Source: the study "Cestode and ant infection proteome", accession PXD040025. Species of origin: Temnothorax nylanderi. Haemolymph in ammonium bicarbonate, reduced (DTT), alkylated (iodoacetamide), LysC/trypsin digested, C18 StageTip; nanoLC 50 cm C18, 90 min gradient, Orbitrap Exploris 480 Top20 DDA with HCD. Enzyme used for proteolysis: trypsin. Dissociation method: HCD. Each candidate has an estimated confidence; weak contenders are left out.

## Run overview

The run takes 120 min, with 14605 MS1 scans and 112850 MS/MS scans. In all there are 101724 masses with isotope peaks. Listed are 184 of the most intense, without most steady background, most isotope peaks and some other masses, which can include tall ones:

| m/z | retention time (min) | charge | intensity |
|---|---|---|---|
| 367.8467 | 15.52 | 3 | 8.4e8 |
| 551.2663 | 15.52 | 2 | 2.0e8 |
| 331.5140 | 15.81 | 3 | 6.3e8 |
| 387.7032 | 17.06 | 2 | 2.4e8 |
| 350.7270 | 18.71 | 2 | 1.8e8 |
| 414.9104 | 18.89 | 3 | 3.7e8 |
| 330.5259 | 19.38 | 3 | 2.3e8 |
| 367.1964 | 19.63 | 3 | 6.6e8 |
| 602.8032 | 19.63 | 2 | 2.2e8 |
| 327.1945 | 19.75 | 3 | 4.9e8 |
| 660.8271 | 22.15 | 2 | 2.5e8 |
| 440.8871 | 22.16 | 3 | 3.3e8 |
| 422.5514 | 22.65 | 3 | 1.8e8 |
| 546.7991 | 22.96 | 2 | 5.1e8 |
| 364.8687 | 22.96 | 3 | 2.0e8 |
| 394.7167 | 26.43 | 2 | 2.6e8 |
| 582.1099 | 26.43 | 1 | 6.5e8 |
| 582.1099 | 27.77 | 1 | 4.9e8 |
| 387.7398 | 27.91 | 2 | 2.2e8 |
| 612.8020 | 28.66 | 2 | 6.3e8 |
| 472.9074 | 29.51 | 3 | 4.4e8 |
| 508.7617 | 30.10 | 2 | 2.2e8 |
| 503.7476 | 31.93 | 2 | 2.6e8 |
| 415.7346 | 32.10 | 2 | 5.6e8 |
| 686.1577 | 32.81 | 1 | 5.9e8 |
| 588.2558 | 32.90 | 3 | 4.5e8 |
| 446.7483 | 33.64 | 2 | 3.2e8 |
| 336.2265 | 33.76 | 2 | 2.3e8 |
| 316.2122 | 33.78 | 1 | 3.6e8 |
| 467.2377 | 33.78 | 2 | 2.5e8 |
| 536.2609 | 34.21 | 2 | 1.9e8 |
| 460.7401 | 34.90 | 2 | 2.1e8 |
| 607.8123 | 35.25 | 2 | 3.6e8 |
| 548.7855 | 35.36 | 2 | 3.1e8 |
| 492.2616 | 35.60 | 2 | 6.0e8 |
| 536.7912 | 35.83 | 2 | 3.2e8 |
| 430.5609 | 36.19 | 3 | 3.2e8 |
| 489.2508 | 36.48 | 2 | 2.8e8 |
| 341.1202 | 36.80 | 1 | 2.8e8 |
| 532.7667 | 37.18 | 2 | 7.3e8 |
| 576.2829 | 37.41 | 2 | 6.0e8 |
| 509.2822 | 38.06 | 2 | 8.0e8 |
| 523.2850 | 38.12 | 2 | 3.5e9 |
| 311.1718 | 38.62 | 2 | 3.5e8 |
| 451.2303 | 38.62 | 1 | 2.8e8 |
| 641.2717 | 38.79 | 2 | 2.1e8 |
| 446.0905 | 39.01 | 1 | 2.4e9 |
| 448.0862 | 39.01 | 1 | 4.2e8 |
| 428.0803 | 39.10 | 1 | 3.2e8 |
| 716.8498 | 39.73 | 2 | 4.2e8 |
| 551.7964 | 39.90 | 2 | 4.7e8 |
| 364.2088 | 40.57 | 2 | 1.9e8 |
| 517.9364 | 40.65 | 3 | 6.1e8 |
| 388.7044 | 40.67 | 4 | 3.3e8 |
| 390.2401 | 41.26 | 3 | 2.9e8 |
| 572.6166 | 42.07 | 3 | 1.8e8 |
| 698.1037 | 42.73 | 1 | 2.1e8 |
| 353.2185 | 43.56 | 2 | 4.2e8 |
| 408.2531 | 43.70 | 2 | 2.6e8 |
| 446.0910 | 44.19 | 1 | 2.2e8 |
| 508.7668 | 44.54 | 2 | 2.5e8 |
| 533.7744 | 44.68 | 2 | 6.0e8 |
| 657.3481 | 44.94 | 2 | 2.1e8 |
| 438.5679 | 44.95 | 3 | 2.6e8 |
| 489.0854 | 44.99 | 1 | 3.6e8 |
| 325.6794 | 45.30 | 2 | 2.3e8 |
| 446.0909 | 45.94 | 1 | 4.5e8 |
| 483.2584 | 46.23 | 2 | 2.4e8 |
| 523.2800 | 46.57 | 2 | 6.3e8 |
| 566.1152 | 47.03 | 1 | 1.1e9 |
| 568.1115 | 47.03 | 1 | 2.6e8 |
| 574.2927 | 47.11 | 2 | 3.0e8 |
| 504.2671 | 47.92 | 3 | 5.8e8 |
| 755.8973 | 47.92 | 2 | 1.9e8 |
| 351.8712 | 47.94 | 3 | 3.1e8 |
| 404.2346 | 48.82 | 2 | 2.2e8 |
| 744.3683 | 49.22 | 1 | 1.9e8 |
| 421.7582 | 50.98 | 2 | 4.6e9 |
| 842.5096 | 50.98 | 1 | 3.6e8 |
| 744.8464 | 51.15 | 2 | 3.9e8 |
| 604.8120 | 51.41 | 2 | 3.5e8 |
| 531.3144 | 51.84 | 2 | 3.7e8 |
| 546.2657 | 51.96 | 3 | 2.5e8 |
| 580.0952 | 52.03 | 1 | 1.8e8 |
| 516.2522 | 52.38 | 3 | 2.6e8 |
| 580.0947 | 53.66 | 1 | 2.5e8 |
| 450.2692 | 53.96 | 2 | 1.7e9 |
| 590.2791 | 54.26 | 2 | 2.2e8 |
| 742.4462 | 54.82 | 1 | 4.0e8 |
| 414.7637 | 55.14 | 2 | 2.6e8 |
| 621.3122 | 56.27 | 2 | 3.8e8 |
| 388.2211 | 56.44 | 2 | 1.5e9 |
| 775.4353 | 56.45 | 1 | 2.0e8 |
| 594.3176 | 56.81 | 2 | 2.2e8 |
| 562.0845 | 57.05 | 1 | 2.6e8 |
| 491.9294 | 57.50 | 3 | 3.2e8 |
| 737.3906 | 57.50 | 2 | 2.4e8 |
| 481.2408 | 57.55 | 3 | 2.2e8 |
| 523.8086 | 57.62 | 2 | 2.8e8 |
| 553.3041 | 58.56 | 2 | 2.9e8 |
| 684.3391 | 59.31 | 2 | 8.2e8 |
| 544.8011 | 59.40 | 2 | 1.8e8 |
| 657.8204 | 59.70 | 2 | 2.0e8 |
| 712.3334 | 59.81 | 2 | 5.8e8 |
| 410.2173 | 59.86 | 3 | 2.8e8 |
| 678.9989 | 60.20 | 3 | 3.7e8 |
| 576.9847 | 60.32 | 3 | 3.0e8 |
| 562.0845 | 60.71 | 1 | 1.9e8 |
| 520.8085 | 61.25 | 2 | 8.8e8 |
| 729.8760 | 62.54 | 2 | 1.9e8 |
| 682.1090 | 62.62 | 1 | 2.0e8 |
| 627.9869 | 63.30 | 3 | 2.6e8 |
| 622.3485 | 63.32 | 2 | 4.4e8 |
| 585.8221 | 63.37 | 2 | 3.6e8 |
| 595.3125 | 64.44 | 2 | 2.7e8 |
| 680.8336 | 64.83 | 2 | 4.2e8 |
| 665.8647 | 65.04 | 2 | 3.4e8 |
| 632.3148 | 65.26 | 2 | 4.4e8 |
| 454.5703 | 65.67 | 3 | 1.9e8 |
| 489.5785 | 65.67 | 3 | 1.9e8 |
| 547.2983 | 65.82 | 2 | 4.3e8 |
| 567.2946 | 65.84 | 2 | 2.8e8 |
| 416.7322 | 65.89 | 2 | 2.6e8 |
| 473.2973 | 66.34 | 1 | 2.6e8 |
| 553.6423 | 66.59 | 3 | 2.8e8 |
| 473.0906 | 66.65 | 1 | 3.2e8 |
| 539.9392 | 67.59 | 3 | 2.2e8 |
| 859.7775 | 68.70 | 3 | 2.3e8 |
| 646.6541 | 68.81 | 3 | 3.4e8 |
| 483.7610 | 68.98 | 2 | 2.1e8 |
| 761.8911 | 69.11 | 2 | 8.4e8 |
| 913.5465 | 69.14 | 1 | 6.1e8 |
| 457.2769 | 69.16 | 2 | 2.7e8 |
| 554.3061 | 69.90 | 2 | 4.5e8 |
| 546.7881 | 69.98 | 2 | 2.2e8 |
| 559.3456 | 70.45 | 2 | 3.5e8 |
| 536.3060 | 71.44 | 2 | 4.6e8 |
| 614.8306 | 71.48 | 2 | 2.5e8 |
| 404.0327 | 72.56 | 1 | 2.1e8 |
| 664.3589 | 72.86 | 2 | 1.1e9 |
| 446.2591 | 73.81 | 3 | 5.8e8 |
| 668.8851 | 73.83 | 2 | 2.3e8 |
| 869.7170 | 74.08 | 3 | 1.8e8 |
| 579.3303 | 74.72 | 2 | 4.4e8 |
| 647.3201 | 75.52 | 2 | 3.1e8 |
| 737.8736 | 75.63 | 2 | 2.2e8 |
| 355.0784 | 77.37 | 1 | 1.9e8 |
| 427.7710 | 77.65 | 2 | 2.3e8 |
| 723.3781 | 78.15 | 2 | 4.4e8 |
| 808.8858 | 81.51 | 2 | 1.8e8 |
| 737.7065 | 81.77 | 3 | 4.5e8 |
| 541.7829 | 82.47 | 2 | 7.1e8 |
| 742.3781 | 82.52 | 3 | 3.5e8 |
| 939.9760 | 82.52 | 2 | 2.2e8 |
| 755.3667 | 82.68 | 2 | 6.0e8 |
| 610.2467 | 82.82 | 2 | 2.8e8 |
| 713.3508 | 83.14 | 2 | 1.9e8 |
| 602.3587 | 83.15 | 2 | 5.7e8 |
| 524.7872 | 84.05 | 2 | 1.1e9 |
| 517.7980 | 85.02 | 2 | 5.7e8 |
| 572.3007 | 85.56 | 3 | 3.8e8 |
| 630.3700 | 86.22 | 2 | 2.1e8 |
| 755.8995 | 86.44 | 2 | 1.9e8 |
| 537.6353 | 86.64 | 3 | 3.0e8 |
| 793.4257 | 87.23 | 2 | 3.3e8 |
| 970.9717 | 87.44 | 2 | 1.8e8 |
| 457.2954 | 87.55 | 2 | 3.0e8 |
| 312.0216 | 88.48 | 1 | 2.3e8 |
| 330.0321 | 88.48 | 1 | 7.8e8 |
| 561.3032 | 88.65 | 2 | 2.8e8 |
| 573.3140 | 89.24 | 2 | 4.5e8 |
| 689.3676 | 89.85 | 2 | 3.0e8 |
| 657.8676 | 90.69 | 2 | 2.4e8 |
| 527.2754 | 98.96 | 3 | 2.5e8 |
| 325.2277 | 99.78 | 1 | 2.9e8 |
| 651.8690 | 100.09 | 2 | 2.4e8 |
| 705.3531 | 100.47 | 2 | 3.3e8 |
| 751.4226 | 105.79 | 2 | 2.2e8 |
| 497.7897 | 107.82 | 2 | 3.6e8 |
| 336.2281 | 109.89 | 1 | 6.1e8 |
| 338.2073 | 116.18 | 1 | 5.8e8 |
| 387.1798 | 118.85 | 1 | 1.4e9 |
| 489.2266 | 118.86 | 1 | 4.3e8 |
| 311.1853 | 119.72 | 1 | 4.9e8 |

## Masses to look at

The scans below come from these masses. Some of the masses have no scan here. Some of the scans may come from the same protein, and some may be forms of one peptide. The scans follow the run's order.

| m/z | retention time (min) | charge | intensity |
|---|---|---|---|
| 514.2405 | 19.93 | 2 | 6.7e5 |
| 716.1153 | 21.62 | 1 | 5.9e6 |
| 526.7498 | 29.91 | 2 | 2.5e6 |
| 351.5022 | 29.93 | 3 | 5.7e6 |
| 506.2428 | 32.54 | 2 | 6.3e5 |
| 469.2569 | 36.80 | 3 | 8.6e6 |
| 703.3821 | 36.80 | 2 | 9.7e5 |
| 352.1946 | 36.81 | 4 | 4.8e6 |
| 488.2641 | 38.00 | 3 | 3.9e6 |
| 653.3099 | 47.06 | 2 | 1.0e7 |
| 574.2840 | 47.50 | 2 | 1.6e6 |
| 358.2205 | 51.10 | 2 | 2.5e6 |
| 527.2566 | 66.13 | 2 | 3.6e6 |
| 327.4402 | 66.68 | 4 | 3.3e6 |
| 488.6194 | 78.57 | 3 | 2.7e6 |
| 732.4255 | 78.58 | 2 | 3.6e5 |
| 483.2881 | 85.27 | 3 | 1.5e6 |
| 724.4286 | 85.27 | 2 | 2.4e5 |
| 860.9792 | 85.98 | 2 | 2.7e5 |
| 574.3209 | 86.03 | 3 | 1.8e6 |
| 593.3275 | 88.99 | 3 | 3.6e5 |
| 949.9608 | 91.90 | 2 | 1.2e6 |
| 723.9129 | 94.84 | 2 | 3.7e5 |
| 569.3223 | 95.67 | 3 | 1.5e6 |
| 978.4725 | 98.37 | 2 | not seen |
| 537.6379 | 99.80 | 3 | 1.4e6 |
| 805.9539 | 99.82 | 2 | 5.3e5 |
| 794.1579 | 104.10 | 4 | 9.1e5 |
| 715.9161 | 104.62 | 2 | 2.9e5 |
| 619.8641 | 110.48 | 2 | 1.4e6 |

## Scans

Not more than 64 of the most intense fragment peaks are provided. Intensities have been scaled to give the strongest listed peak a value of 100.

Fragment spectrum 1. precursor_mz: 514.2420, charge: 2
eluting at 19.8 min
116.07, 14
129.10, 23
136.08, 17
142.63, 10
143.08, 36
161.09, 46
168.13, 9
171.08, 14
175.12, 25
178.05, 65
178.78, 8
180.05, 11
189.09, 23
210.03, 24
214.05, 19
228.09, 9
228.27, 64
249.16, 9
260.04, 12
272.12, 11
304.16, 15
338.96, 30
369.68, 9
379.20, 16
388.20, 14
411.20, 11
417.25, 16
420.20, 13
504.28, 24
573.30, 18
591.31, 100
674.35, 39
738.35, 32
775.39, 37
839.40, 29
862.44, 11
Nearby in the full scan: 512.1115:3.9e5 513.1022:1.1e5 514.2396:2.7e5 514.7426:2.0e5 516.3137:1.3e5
Assignments: y(5) (591.31), a(2) (161.09), y(6)-CH4SO (674.35), y(6) (738.35), y(7) (839.40), y(1) (175.12), y(4) (504.28), b(2) (189.09), y(5)-H2O (573.30), y(3) (417.25), y(2) (304.16), b(2)-H2O (171.08), y(7)++ (420.20), y(7)-H2O++ (411.20), y(8)-CH4SO (862.44), b(3)-H2O (272.12), y(6)++ (369.68)
Best hit: TSTM(+15.99)SSLER - 0.99

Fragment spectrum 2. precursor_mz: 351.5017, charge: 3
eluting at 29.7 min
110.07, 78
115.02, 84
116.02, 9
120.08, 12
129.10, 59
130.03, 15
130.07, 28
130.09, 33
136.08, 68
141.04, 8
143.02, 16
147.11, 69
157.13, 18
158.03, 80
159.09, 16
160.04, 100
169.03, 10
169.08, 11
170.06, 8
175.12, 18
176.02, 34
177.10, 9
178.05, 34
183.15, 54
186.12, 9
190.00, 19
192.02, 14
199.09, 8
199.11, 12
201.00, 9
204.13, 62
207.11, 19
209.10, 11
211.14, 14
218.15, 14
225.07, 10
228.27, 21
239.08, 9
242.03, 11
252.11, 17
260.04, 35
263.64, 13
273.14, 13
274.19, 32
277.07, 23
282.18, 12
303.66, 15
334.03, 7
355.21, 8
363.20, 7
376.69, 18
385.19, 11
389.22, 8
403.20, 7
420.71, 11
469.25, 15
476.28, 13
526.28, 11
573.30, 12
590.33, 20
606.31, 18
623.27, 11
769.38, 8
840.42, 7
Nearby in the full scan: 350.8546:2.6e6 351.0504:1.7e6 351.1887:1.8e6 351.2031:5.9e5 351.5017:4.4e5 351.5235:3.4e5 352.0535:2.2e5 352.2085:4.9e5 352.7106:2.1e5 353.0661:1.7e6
Assignments: imm. H (110.07), y(2) (274.19), y(6)++ (376.69), y(1) (175.12), imm. W (159.09), y(4)++ (263.64), a(2) (273.14), y(4) (526.28), y(3) (389.22)
Best hit: NWPEHDVR - 0.90

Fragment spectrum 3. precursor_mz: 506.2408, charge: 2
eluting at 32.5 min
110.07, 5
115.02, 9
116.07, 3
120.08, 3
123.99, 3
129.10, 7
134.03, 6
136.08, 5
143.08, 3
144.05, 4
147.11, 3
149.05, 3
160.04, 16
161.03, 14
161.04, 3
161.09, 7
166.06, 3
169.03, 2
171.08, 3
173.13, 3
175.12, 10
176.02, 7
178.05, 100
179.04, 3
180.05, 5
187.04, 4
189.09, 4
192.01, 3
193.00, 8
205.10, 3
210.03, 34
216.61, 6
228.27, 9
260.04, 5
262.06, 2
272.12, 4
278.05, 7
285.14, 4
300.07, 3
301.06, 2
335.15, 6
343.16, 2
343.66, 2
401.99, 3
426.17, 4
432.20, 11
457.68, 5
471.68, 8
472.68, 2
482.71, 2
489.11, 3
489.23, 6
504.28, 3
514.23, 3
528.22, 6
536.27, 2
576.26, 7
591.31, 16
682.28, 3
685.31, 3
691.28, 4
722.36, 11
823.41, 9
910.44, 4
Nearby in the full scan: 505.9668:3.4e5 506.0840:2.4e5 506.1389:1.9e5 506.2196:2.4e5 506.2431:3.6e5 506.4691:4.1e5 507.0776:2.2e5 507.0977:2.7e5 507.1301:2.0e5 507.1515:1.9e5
Relative to scan 1, the neutral mass is about 16.00 Da lighter. Shared peaks include that scan's b(2), y(1), y(4) and y(5). Moved by the same mass: scan 1's y(6) to 722.36, y(7) to 823.41.
Assignments: y(5) (591.31), y(6) (722.36), y(1) (175.12), y(7) (823.41), a(2) (161.09), b(3)-H2O (272.12), y(8) (910.44), b(2) (189.09), y(4) (504.28), b(2)-H2O (171.08)
Best hit: TSTMSSLER - 0.90

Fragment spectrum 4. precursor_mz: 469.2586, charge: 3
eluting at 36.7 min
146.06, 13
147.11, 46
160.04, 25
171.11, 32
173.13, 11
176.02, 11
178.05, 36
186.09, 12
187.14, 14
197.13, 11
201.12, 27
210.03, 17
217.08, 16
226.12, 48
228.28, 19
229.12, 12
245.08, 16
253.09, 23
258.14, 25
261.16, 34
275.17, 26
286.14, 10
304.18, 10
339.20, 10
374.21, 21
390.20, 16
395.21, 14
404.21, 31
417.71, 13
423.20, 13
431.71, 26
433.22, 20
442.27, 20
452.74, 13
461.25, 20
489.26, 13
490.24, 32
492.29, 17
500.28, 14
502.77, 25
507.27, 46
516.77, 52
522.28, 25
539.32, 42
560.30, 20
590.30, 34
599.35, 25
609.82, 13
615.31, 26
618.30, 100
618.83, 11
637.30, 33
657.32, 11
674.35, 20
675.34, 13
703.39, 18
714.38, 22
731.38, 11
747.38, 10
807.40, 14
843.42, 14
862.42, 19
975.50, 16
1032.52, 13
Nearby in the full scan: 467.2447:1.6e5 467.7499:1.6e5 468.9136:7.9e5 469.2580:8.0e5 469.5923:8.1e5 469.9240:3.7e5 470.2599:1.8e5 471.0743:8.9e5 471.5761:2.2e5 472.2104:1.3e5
Assignments: b(9)++ (516.77), y(1) (147.11), y(2) (261.16), b(2) (171.11), b(7)++ (404.21), internal-DHIR (522.28), a(3) (258.14), y(5) (599.35), y(6) (714.38), y(8)++ (492.29), b(7)-H2O++ (395.21), b(7) (807.40), b(4) (423.20), y(10)-NH3++ (609.82), b(9) (1032.52), b(8)++ (452.74), b(3) (286.14), internal-PQL (339.20)
Best hit: GLDHIRDPQLNK - 0.99

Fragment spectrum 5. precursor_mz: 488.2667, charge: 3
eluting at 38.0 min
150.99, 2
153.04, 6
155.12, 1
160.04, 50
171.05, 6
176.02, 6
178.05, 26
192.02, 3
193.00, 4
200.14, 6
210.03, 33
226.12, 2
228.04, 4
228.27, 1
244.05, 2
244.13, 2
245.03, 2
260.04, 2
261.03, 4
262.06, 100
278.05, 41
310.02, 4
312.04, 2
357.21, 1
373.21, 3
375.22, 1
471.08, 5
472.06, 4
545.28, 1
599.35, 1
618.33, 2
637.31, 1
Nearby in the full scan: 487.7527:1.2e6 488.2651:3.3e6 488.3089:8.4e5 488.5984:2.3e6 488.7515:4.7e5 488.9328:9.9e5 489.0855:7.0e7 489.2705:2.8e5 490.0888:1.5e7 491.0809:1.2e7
Assignments: a(2) (200.14), y(2)-NH3 (244.13), y(10)++ (618.33), y(3)-NH3 (357.21), b(9)++ (545.28), y(5) (599.35)
Best hit: (+57.02)-GLDHIRDPQLNK - 0.30

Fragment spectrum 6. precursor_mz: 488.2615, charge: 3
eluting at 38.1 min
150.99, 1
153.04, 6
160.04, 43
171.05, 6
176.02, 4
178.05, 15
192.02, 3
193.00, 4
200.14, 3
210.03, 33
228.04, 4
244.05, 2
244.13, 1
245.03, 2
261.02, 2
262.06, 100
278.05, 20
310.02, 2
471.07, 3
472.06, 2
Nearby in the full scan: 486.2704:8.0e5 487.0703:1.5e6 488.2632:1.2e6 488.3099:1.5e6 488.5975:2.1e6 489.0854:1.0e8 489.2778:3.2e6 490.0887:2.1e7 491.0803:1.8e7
Assignments: a(2) (200.14), y(2)-NH3 (244.13)
Best hit: (+57.02)-GLDHIRDPQLNK - 0.15 or GLDH(+57.02)IRDPQLNK - 0.15
Localization is not certain.

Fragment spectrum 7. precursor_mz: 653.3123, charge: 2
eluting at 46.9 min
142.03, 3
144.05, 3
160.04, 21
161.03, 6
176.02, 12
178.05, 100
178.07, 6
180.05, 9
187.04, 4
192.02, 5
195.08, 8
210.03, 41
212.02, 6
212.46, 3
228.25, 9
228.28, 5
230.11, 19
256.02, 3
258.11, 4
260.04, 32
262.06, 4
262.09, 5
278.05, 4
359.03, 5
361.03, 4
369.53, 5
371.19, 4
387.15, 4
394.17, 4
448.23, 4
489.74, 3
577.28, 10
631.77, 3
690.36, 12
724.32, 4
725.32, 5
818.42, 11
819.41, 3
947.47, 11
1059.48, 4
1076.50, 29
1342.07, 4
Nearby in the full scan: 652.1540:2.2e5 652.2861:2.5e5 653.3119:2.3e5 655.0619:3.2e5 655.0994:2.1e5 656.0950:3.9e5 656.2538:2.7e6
Assignments: y(8) (1076.50), b(2) (230.11), y(5) (690.36), y(6) (818.42), y(7) (947.47), y(4) (577.28), y(8)-NH3 (1059.48), y(3) (448.23), internal-QEE (387.15), internal-EQL (371.19)
Best hit: TQEEQLELC(+57.02)R - 0.99

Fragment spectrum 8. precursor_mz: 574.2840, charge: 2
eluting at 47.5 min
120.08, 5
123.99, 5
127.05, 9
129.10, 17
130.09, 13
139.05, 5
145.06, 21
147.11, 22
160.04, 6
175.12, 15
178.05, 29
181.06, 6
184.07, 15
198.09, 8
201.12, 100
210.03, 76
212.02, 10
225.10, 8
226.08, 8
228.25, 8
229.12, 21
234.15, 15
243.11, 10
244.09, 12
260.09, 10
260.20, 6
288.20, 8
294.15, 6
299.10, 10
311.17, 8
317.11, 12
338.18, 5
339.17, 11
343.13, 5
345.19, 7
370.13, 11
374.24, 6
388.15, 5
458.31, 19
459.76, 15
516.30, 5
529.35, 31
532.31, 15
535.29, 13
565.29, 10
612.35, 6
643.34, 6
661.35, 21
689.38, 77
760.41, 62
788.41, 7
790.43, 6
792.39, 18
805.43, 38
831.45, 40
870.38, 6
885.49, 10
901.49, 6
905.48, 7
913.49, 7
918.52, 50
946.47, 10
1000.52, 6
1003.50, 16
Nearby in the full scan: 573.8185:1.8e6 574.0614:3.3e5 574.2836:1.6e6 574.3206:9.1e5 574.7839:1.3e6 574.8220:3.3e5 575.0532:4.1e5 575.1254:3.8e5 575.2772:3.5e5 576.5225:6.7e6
Assignments: y(6) (689.38), y(7) (760.41), y(8) (831.45), y(5) (529.35), b(2) (145.06), y(4) (458.31), y(10) (1003.50), y(1) (175.12), b(3)-H2O (184.07), b(4) (317.11), internal-GDA (244.09), b(5)-H2O (370.13), internal-SGD (260.09), y(9) (946.47), b(4)-H2O (299.10), b(2)-H2O (127.05), y(2) (288.20), y(6)++ (345.19), b(5) (388.15)
Best hit: GSGDAAC(+57.02)AGLLR - 0.90
Likely co-fragmented peptide: QNLMEGTNIK, charge 2, m/z 574.29; its peaks: y(1) (147.11), b(2) (243.11), y(2) (260.20), y(3) (374.24), y(5) (532.31), y(6) (661.35), y(7) (792.39), y(8) (905.48)

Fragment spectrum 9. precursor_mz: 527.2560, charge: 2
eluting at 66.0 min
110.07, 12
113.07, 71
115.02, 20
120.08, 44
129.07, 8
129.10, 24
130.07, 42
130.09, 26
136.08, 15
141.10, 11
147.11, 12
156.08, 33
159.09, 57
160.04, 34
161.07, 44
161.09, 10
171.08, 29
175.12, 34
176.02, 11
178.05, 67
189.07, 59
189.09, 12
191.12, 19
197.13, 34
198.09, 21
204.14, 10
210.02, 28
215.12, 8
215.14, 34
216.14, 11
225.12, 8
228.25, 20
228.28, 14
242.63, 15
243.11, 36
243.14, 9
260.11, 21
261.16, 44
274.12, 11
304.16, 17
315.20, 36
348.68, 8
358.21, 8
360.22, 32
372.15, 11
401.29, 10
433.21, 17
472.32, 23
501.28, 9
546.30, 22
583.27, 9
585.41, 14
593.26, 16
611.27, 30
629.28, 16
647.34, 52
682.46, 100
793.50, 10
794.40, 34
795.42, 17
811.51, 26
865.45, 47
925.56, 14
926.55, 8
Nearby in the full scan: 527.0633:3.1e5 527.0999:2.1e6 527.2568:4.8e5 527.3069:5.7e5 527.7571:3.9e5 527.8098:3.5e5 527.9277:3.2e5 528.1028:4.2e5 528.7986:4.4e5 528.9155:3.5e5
Assignments: b(2) (189.07), y(5) (647.34), y(7) (865.45), imm. F (120.08), a(2) (161.07), y(1) (175.12), y(6) (794.40), y(4) (546.30), b(3) (260.11), y(2) (304.16), y(3) (433.21)
Best hit: GMAFTIEER - 0.99

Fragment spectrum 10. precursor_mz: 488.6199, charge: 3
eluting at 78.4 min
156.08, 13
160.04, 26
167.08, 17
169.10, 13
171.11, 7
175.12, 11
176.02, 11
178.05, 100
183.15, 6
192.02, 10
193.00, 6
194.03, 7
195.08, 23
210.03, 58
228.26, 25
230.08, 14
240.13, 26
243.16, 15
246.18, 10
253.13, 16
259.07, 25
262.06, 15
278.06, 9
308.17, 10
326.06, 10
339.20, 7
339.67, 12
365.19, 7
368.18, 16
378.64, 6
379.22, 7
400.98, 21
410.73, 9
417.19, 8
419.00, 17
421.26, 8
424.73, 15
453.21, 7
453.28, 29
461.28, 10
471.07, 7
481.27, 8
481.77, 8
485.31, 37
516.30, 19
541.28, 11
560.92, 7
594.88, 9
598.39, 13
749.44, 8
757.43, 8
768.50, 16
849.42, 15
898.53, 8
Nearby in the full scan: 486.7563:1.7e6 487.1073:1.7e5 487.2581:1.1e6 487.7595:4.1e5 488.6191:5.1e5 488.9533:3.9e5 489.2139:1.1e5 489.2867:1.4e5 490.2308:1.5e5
Assignments: y(5) (485.31), y(9)++ (453.28), internal-PAA (240.13), b(2)-NH3 (259.07), y(8) (768.50), b(7)-H2O++ (368.18), b(8)-NH3 (849.42), b(8)-H2O++ (424.73), y(5)++ (243.16), y(6) (598.39), b(6)-H2O++ (339.67), b(5)-H2O (541.28), y(2) (246.18), internal-GIH (308.17), y(12)++ (594.88), b(9)-NH3++ (481.77), b(9)-H2O++ (481.27), internal-LGIH (421.26)
Best hit: QM(+15.99)LGIHGLLPAAVK - 0.90

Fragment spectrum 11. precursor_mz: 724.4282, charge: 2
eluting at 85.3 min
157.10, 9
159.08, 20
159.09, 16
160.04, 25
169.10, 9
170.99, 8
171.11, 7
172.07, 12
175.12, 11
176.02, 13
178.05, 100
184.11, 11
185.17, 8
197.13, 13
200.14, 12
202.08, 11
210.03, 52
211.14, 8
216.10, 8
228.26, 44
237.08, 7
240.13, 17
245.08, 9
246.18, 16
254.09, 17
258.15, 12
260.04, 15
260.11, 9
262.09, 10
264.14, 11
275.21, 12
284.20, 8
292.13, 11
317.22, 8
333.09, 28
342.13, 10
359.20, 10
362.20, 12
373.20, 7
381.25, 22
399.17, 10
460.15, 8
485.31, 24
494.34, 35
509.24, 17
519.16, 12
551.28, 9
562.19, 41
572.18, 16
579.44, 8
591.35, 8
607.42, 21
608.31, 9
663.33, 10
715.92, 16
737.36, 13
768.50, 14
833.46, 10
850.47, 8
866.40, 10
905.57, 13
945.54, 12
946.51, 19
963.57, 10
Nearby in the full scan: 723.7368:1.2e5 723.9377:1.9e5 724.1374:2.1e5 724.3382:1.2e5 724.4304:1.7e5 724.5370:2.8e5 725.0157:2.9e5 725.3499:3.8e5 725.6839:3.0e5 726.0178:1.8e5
Compared with scan 10, the neutral mass is about 16.00 Da lighter. The peaks in common include scan 10's y(2), y(5) and y(8).
Assignments: y(5) (485.31), b(9)-NH3 (946.51), y(2) (246.18), precursor-NH3++ (715.92), y(8) (768.50), y(9) (905.57), b(9)-H2O (945.54), b(6)-NH3 (663.33), b(2) (260.11), b(8) (850.47), y(3) (317.22), b(3) (373.20)
Best hit: QMLGIHGLLPAAVK - 0.99

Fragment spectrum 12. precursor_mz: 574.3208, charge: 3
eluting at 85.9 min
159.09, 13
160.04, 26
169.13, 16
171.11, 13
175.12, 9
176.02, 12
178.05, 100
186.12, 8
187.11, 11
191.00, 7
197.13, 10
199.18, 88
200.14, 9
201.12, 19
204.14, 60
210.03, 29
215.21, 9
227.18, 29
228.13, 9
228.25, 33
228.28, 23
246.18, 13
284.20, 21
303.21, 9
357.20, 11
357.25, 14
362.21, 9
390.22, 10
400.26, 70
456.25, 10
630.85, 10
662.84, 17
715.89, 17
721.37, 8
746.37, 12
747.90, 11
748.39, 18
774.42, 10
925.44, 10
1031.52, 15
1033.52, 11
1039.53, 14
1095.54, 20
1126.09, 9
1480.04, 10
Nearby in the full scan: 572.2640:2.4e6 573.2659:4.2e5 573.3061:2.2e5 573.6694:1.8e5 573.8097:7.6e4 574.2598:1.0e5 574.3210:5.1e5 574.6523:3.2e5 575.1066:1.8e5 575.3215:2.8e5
Assignments: a(2) (199.18), y(4) (400.26), y(2) (204.14), b(2) (227.18), b(3) (284.20), y(16)++ 13C (748.39), y(14)++ (662.84), y(16)-CH4SO++ (715.89), y(11) (1039.53), y(16)++ (747.90), y(2)-NH3 (187.11), y(8) (774.42), y(9)++ (456.25), internal-GLG (228.13), y(3) (303.21), y(2)-H2O (186.12)
Best hit: ILGLGDLGAHGM(+15.99)GIPVGK - 0.99

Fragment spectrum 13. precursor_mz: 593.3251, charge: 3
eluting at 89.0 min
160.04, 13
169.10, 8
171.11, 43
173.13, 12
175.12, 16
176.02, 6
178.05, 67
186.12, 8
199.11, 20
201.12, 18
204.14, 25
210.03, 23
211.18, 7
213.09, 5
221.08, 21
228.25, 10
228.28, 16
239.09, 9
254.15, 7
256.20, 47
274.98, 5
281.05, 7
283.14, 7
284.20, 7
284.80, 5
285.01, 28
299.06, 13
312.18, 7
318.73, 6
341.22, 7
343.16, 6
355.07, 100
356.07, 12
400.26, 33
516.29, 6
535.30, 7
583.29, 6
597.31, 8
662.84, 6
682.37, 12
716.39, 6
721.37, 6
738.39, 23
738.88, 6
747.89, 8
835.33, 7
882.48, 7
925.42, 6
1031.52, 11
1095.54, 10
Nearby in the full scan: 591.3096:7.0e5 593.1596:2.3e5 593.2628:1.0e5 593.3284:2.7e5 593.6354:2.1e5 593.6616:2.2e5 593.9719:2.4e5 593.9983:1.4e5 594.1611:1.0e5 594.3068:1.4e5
Assignments: a(2) (256.20), b(1) (171.11), y(4) (400.26), y(2) (204.14), b(15)++ (738.39), y(16)++ (747.89), y(2)-H2O (186.12), b(2) (284.20), internal-PVG (254.15), b(3) (341.22), internal-GLGD (343.16), y(16)-H2O++ (738.88), y(14)++ (662.84)
Best hit: (+57.02)-ILGLGDLGAHGM(+15.99)GIPVGK - 0.40

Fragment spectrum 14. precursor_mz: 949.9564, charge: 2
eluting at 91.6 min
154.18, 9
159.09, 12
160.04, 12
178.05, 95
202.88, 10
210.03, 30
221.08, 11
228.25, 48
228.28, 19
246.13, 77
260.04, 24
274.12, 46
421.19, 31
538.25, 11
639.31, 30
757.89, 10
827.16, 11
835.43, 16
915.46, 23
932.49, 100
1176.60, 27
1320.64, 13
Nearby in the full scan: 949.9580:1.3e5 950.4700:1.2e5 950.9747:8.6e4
Assignments: y(8) (932.49), a(2) (246.13), b(2) (274.12), b(3) (421.19), y(5) (639.31), y(10) (1176.60), y(8)-NH3 (915.46), y(7) (835.43), y(12) (1320.64), y(4) (538.25)
Best hit: C(+57.02)IFASGSPFPPVTYNNK - 0.99

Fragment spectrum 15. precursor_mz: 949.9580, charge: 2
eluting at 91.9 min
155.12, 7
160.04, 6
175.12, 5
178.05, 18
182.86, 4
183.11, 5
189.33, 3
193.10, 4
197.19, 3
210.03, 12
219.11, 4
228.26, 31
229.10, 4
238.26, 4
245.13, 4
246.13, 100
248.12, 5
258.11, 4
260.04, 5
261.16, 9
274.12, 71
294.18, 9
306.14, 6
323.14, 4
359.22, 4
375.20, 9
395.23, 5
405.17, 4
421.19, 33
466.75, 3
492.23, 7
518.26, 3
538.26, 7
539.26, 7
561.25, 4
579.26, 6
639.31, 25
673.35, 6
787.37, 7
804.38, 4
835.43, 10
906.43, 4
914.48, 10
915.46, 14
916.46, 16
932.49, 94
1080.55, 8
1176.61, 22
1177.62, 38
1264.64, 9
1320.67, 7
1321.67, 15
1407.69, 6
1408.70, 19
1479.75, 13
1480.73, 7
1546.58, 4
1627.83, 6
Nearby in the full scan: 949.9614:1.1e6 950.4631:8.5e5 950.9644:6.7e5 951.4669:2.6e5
The same precursor as scan 14 and at about the same time. The peaks in common include that scan's b(2), b(3), y(4), y(5), y(7), y(8), y(10) and y(12).
Assignments: a(2) (246.13), y(8) (932.49), b(2) (274.12), b(3) (421.19), y(5) (639.31), y(10) (1176.61), y(8)-NH3 13C (916.46), y(8)-NH3 (915.46), y(8)-H2O (914.48), y(7) (835.43), internal-PPV (294.18), y(3) (375.20), y(2) (261.16), b(4) (492.23), y(12) (1320.67), y(4) (538.26), b(5) (579.26), y(13) (1407.69), internal-FAS (306.14), internal-PPVT (395.23), internal-FA (219.11), internal-PF (245.13), b(5)-H2O (561.25)
Best hit: C(+57.02)IFASGSPFPPVTYNNK - 0.99

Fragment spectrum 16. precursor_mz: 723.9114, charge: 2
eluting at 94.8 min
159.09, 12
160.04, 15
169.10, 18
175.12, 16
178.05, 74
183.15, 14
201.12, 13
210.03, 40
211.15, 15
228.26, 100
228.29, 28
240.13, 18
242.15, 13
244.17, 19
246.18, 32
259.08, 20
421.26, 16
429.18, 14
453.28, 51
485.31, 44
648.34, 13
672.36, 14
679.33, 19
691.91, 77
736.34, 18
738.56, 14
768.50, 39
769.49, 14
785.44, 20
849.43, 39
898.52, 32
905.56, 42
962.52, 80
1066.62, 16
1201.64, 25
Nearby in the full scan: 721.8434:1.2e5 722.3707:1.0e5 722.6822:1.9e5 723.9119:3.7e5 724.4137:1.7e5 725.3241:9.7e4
Relative to scan 10, this peptide measures about 17.03 Da lighter. Shared peaks include that scan's y(2), y(5), y(8) and y(9)++.
Assignments: b(9) (962.52), precursor-CH4SO++ (691.91), y(9)++ (453.28), y(5) (485.31), y(9) (905.56), b(8) (849.43), y(8) (768.50), b(9)-CH4SO (898.52), y(2) (246.18), b(12) (1201.64), b(2) (259.08), b(6) (679.33), internal-PAA (240.13), internal-PA (169.10), b(7) (736.34), internal-LGIH (421.26), internal-LP (211.15), b(4) (429.18), internal-LP-CO (183.15)
Best hit: (-17.03)-QM(+15.99)LGIHGLLPAAVK - 0.99

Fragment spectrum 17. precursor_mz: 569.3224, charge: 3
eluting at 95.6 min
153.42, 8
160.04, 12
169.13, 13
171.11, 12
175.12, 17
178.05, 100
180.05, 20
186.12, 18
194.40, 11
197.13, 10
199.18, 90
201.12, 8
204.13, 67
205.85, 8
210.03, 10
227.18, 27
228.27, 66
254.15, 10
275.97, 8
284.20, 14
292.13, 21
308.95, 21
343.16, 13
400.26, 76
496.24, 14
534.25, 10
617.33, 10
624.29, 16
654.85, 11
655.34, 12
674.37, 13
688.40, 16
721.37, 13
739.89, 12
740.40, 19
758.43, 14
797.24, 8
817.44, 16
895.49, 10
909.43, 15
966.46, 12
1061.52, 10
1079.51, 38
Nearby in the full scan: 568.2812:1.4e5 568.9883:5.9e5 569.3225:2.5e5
Assignments: a(2) (199.18), y(4) (400.26), y(2) (204.13), b(2) (227.18), y(16)++ 13C (740.40), y(2)-H2O (186.12), b(3) (284.20), y(8) (758.43), internal-GLGD (343.16), y(16)++ (739.89), y(14)++ (654.85), internal-PVG (254.15), y(9) (895.49), y(13)-H2O++ (617.33)
Best hit: ILGLGDLGAHGMGIPVGK as its M+1 isotope - 0.90

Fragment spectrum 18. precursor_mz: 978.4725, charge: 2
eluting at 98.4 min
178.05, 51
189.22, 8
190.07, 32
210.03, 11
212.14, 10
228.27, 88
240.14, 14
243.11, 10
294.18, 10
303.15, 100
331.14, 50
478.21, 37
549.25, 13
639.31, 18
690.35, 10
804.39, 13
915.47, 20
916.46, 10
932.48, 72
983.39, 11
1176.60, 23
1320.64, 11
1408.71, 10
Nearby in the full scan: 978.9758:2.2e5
Assignments: a(2) (303.15), y(8) (932.48), b(2) (331.14), b(3) (478.21), a(1) (190.07), y(10) (1176.60), y(8)-NH3 (915.47), y(5) (639.31), b(4) (549.25), y(15)-H2O++ (804.39), internal-PPV (294.18)
Best hit: (+57.02)-C(+57.02)IFASGSPFPPVTYNNK - 0.40

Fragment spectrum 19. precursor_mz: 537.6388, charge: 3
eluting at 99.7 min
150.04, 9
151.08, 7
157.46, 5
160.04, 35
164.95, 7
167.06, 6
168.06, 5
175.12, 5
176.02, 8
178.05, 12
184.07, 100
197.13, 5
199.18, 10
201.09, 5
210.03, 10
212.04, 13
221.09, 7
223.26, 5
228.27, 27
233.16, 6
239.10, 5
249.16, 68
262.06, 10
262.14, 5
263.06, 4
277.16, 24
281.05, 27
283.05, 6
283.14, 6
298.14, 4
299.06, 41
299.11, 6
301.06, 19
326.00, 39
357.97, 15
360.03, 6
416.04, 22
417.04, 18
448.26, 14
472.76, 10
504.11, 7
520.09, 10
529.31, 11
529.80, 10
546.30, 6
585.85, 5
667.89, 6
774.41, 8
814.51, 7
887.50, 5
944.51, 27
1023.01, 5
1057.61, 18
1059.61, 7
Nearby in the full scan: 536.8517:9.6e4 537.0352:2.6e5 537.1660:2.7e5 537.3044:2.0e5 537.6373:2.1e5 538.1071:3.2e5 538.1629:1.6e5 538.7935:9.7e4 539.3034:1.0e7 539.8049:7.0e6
Assignments: a(2) (249.16), y(8) (944.51), b(2) (277.16), y(9) (1057.61), y(9)++ (529.31), y(8)++ (472.76), y(6) (774.41), y(4) (546.30), y(10)++ (585.85), y(7) (887.50)
Best hit: YIYLIGLLDRNEK as its M+1 isotope - 0.99

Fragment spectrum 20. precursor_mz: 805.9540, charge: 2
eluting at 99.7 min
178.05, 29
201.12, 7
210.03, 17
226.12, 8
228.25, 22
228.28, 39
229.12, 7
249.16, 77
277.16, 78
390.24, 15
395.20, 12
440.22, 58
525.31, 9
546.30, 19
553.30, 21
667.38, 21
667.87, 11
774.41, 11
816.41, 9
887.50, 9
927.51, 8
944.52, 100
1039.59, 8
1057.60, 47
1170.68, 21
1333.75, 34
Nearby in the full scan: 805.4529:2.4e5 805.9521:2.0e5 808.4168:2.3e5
Assignments: y(8) (944.52), b(2) (277.16), a(2) (249.16), b(3) (440.22), y(9) (1057.60), y(11) (1333.75), b(4) (553.30), y(10) (1170.68), y(11)++ (667.38), y(4) (546.30), internal-IYL (390.24), y(6) (774.41), b(11)++ (667.87), a(4) (525.31), y(7) (887.50), y(9)-H2O (1039.59), internal-LD-CO (201.12), internal-LD (229.12)
Best hit: YIYLIGLLDRNEK as its M+1 isotope - 0.99

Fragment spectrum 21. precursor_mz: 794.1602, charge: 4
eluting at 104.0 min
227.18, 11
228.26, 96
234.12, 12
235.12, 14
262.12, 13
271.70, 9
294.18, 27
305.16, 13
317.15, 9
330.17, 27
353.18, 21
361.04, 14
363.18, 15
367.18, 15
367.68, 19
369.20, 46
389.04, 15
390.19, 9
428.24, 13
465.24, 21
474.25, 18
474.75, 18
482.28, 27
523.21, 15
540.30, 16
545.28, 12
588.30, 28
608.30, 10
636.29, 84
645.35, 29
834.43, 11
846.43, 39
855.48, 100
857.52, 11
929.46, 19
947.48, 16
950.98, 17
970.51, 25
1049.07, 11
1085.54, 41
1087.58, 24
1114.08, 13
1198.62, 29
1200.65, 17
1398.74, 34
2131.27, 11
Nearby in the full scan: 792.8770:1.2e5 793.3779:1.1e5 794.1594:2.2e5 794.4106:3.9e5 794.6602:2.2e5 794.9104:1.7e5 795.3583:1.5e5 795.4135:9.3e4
Assignments: y(7) (855.48), b(5) (636.29), y(3) (369.20), y(9) (1085.54), b(7) (846.43), y(12) (1398.74), y(10) (1198.62), y(5) (645.35), b(10)++ (588.30), y(4) (482.28), internal-TLD (330.17), y(8) (970.51), b(8)-H2O++ (465.24), b(8)-H2O (929.46), b(8)++ 13C (474.75), b(8)++ (474.25), internal-PITLD (540.30), b(8) (947.48), b(6)++ (367.18), b(4) (523.21), b(3) (363.18), b(2) (235.12), y(20)++ (1114.08), y(7)++ (428.24), internal-LL (227.18), a(5) (608.30)
Best hit: PHQC(+57.02)LPITLDVGTNTQSLLDDPLYIGHR - 0.99

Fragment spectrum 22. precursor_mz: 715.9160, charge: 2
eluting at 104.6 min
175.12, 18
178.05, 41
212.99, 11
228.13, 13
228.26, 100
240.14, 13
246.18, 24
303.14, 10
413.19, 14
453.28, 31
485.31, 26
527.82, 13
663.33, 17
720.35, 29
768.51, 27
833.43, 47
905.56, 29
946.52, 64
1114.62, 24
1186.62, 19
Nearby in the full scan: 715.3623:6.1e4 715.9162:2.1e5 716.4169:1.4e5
Against scan 16, this peptide measures about 15.99 Da lighter. Recurring here: that scan's y(2), y(5), y(8), y(9) and y(9)++. Moved by the same mass: that scan's b(4) to 413.19, b(6) to 663.33, b(7) to 720.35, b(8) to 833.43, b(9) to 946.52.
Assignments: b(9) (946.52), b(8) (833.43), y(9)++ (453.28), y(9) (905.56), b(7) (720.35), y(8) (768.51), y(5) (485.31), b(11) (1114.62), y(2) (246.18), b(6) (663.33), b(4) (413.19), internal-PAA (240.14)
Best hit: (-17.03)-QMLGIHGLLPAAVK - 0.99

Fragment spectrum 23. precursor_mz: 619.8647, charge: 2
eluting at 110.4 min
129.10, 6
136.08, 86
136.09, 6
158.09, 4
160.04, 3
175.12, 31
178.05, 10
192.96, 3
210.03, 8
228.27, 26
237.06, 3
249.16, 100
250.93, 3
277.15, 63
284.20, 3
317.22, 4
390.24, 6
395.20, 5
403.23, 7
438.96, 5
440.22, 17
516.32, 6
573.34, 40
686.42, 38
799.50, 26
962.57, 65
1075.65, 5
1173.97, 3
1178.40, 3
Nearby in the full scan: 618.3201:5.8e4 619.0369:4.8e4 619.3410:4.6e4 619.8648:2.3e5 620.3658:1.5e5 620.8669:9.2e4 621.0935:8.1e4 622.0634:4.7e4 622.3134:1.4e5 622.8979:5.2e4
Assignments: a(2) (249.16), imm. Y (136.08), y(8) (962.57), b(2) (277.15), y(5) (573.34), y(6) (686.42), y(1) (175.12), y(7) (799.50), b(3) (440.22), y(3) (403.23), internal-IYL (390.24), y(4) (516.32), y(9) (1075.65), y(1)-NH3 (158.09), internal-LIG (284.20)
Best hit: YIYLIGLLDR - 0.99

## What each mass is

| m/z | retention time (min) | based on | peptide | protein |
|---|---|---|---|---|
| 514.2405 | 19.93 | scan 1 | TSTM(+15.99)SSLER | Malic enzyme (A0A6J1QC67) |
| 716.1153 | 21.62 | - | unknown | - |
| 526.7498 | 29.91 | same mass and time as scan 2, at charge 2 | NWPEHDVR | Malic enzyme (A0A6J1QC67) |
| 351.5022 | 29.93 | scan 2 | NWPEHDVR | Malic enzyme (A0A6J1QC67) |
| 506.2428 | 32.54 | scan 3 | TSTMSSLER | Malic enzyme (A0A6J1QC67) |
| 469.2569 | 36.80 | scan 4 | GLDHIRDPQLNK | Malic enzyme (A0A6J1QC67) |
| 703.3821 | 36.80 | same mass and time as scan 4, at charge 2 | GLDHIRDPQLNK | Malic enzyme (A0A6J1QC67) |
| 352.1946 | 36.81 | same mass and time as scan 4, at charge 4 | GLDHIRDPQLNK | Malic enzyme (A0A6J1QC67) |
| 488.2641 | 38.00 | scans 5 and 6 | (+57.02)-GLDHIRDPQLNK (only a guess) | Malic enzyme (A0A6J1QC67), if the peptide is right |
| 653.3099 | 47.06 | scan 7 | TQEEQLELC(+57.02)R | Malic enzyme (A0A6J1QC67) |
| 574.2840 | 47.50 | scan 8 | GSGDAAC(+57.02)AGLLR | Malic enzyme (A0A6J1QC67) |
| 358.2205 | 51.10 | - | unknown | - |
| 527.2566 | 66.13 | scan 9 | GMAFTIEER | Malic enzyme (A0A6J1QC67) |
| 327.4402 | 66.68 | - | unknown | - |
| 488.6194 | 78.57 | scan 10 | QM(+15.99)LGIHGLLPAAVK | Malic enzyme (A0A6J1QC67) |
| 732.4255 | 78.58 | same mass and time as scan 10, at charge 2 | QM(+15.99)LGIHGLLPAAVK | Malic enzyme (A0A6J1QC67) |
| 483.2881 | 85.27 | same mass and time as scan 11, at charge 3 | QMLGIHGLLPAAVK | Malic enzyme (A0A6J1QC67) |
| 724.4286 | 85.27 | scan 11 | QMLGIHGLLPAAVK | Malic enzyme (A0A6J1QC67) |
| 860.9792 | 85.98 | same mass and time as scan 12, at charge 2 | ILGLGDLGAHGM(+15.99)GIPVGK | Malic enzyme (A0A6J1QC67) |
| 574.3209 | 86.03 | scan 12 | ILGLGDLGAHGM(+15.99)GIPVGK | Malic enzyme (A0A6J1QC67) |
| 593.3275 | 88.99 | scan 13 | (+57.02)-ILGLGDLGAHGM(+15.99)GIPVGK (only a guess) | Malic enzyme (A0A6J1QC67), if the peptide is right |
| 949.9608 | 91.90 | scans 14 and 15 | C(+57.02)IFASGSPFPPVTYNNK | a variant or close relative of Malic enzyme (A0A6J1QC67) |
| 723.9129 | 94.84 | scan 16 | (-17.03)-QM(+15.99)LGIHGLLPAAVK | Malic enzyme (A0A6J1QC67) |
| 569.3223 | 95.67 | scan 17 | ILGLGDLGAHGMGIPVGK as its M+1 isotope | Malic enzyme (A0A6J1QC67) |
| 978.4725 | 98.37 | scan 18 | (+57.02)-C(+57.02)IFASGSPFPPVTYNNK (only a guess) | a variant or close relative of Malic enzyme (A0A6J1QC67), if the peptide is right |
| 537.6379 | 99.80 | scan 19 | YIYLIGLLDRNEK as its M+1 isotope | Malic enzyme (A0A6J1QC67) |
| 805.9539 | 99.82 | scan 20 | YIYLIGLLDRNEK as its M+1 isotope | Malic enzyme (A0A6J1QC67) |
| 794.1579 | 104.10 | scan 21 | PHQC(+57.02)LPITLDVGTNTQSLLDDPLYIGHR | Malic enzyme (A0A6J1QC67) |
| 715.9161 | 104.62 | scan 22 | (-17.03)-QMLGIHGLLPAAVK | Malic enzyme (A0A6J1QC67) |
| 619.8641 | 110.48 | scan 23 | YIYLIGLLDR | Malic enzyme (A0A6J1QC67) |

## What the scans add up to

- Scans 1, 2, 3, 4, 7, 8, 9, 10, 11, 12, 14, 15, 16, 17, 19, 20, 21, 22 and 23: 12 peptides of Malic enzyme (LOC112458783, A0A6J1QC67, Temnothorax curvispinosus) or of its close relatives. Scans 5, 6, 13 and 18 may belong here too.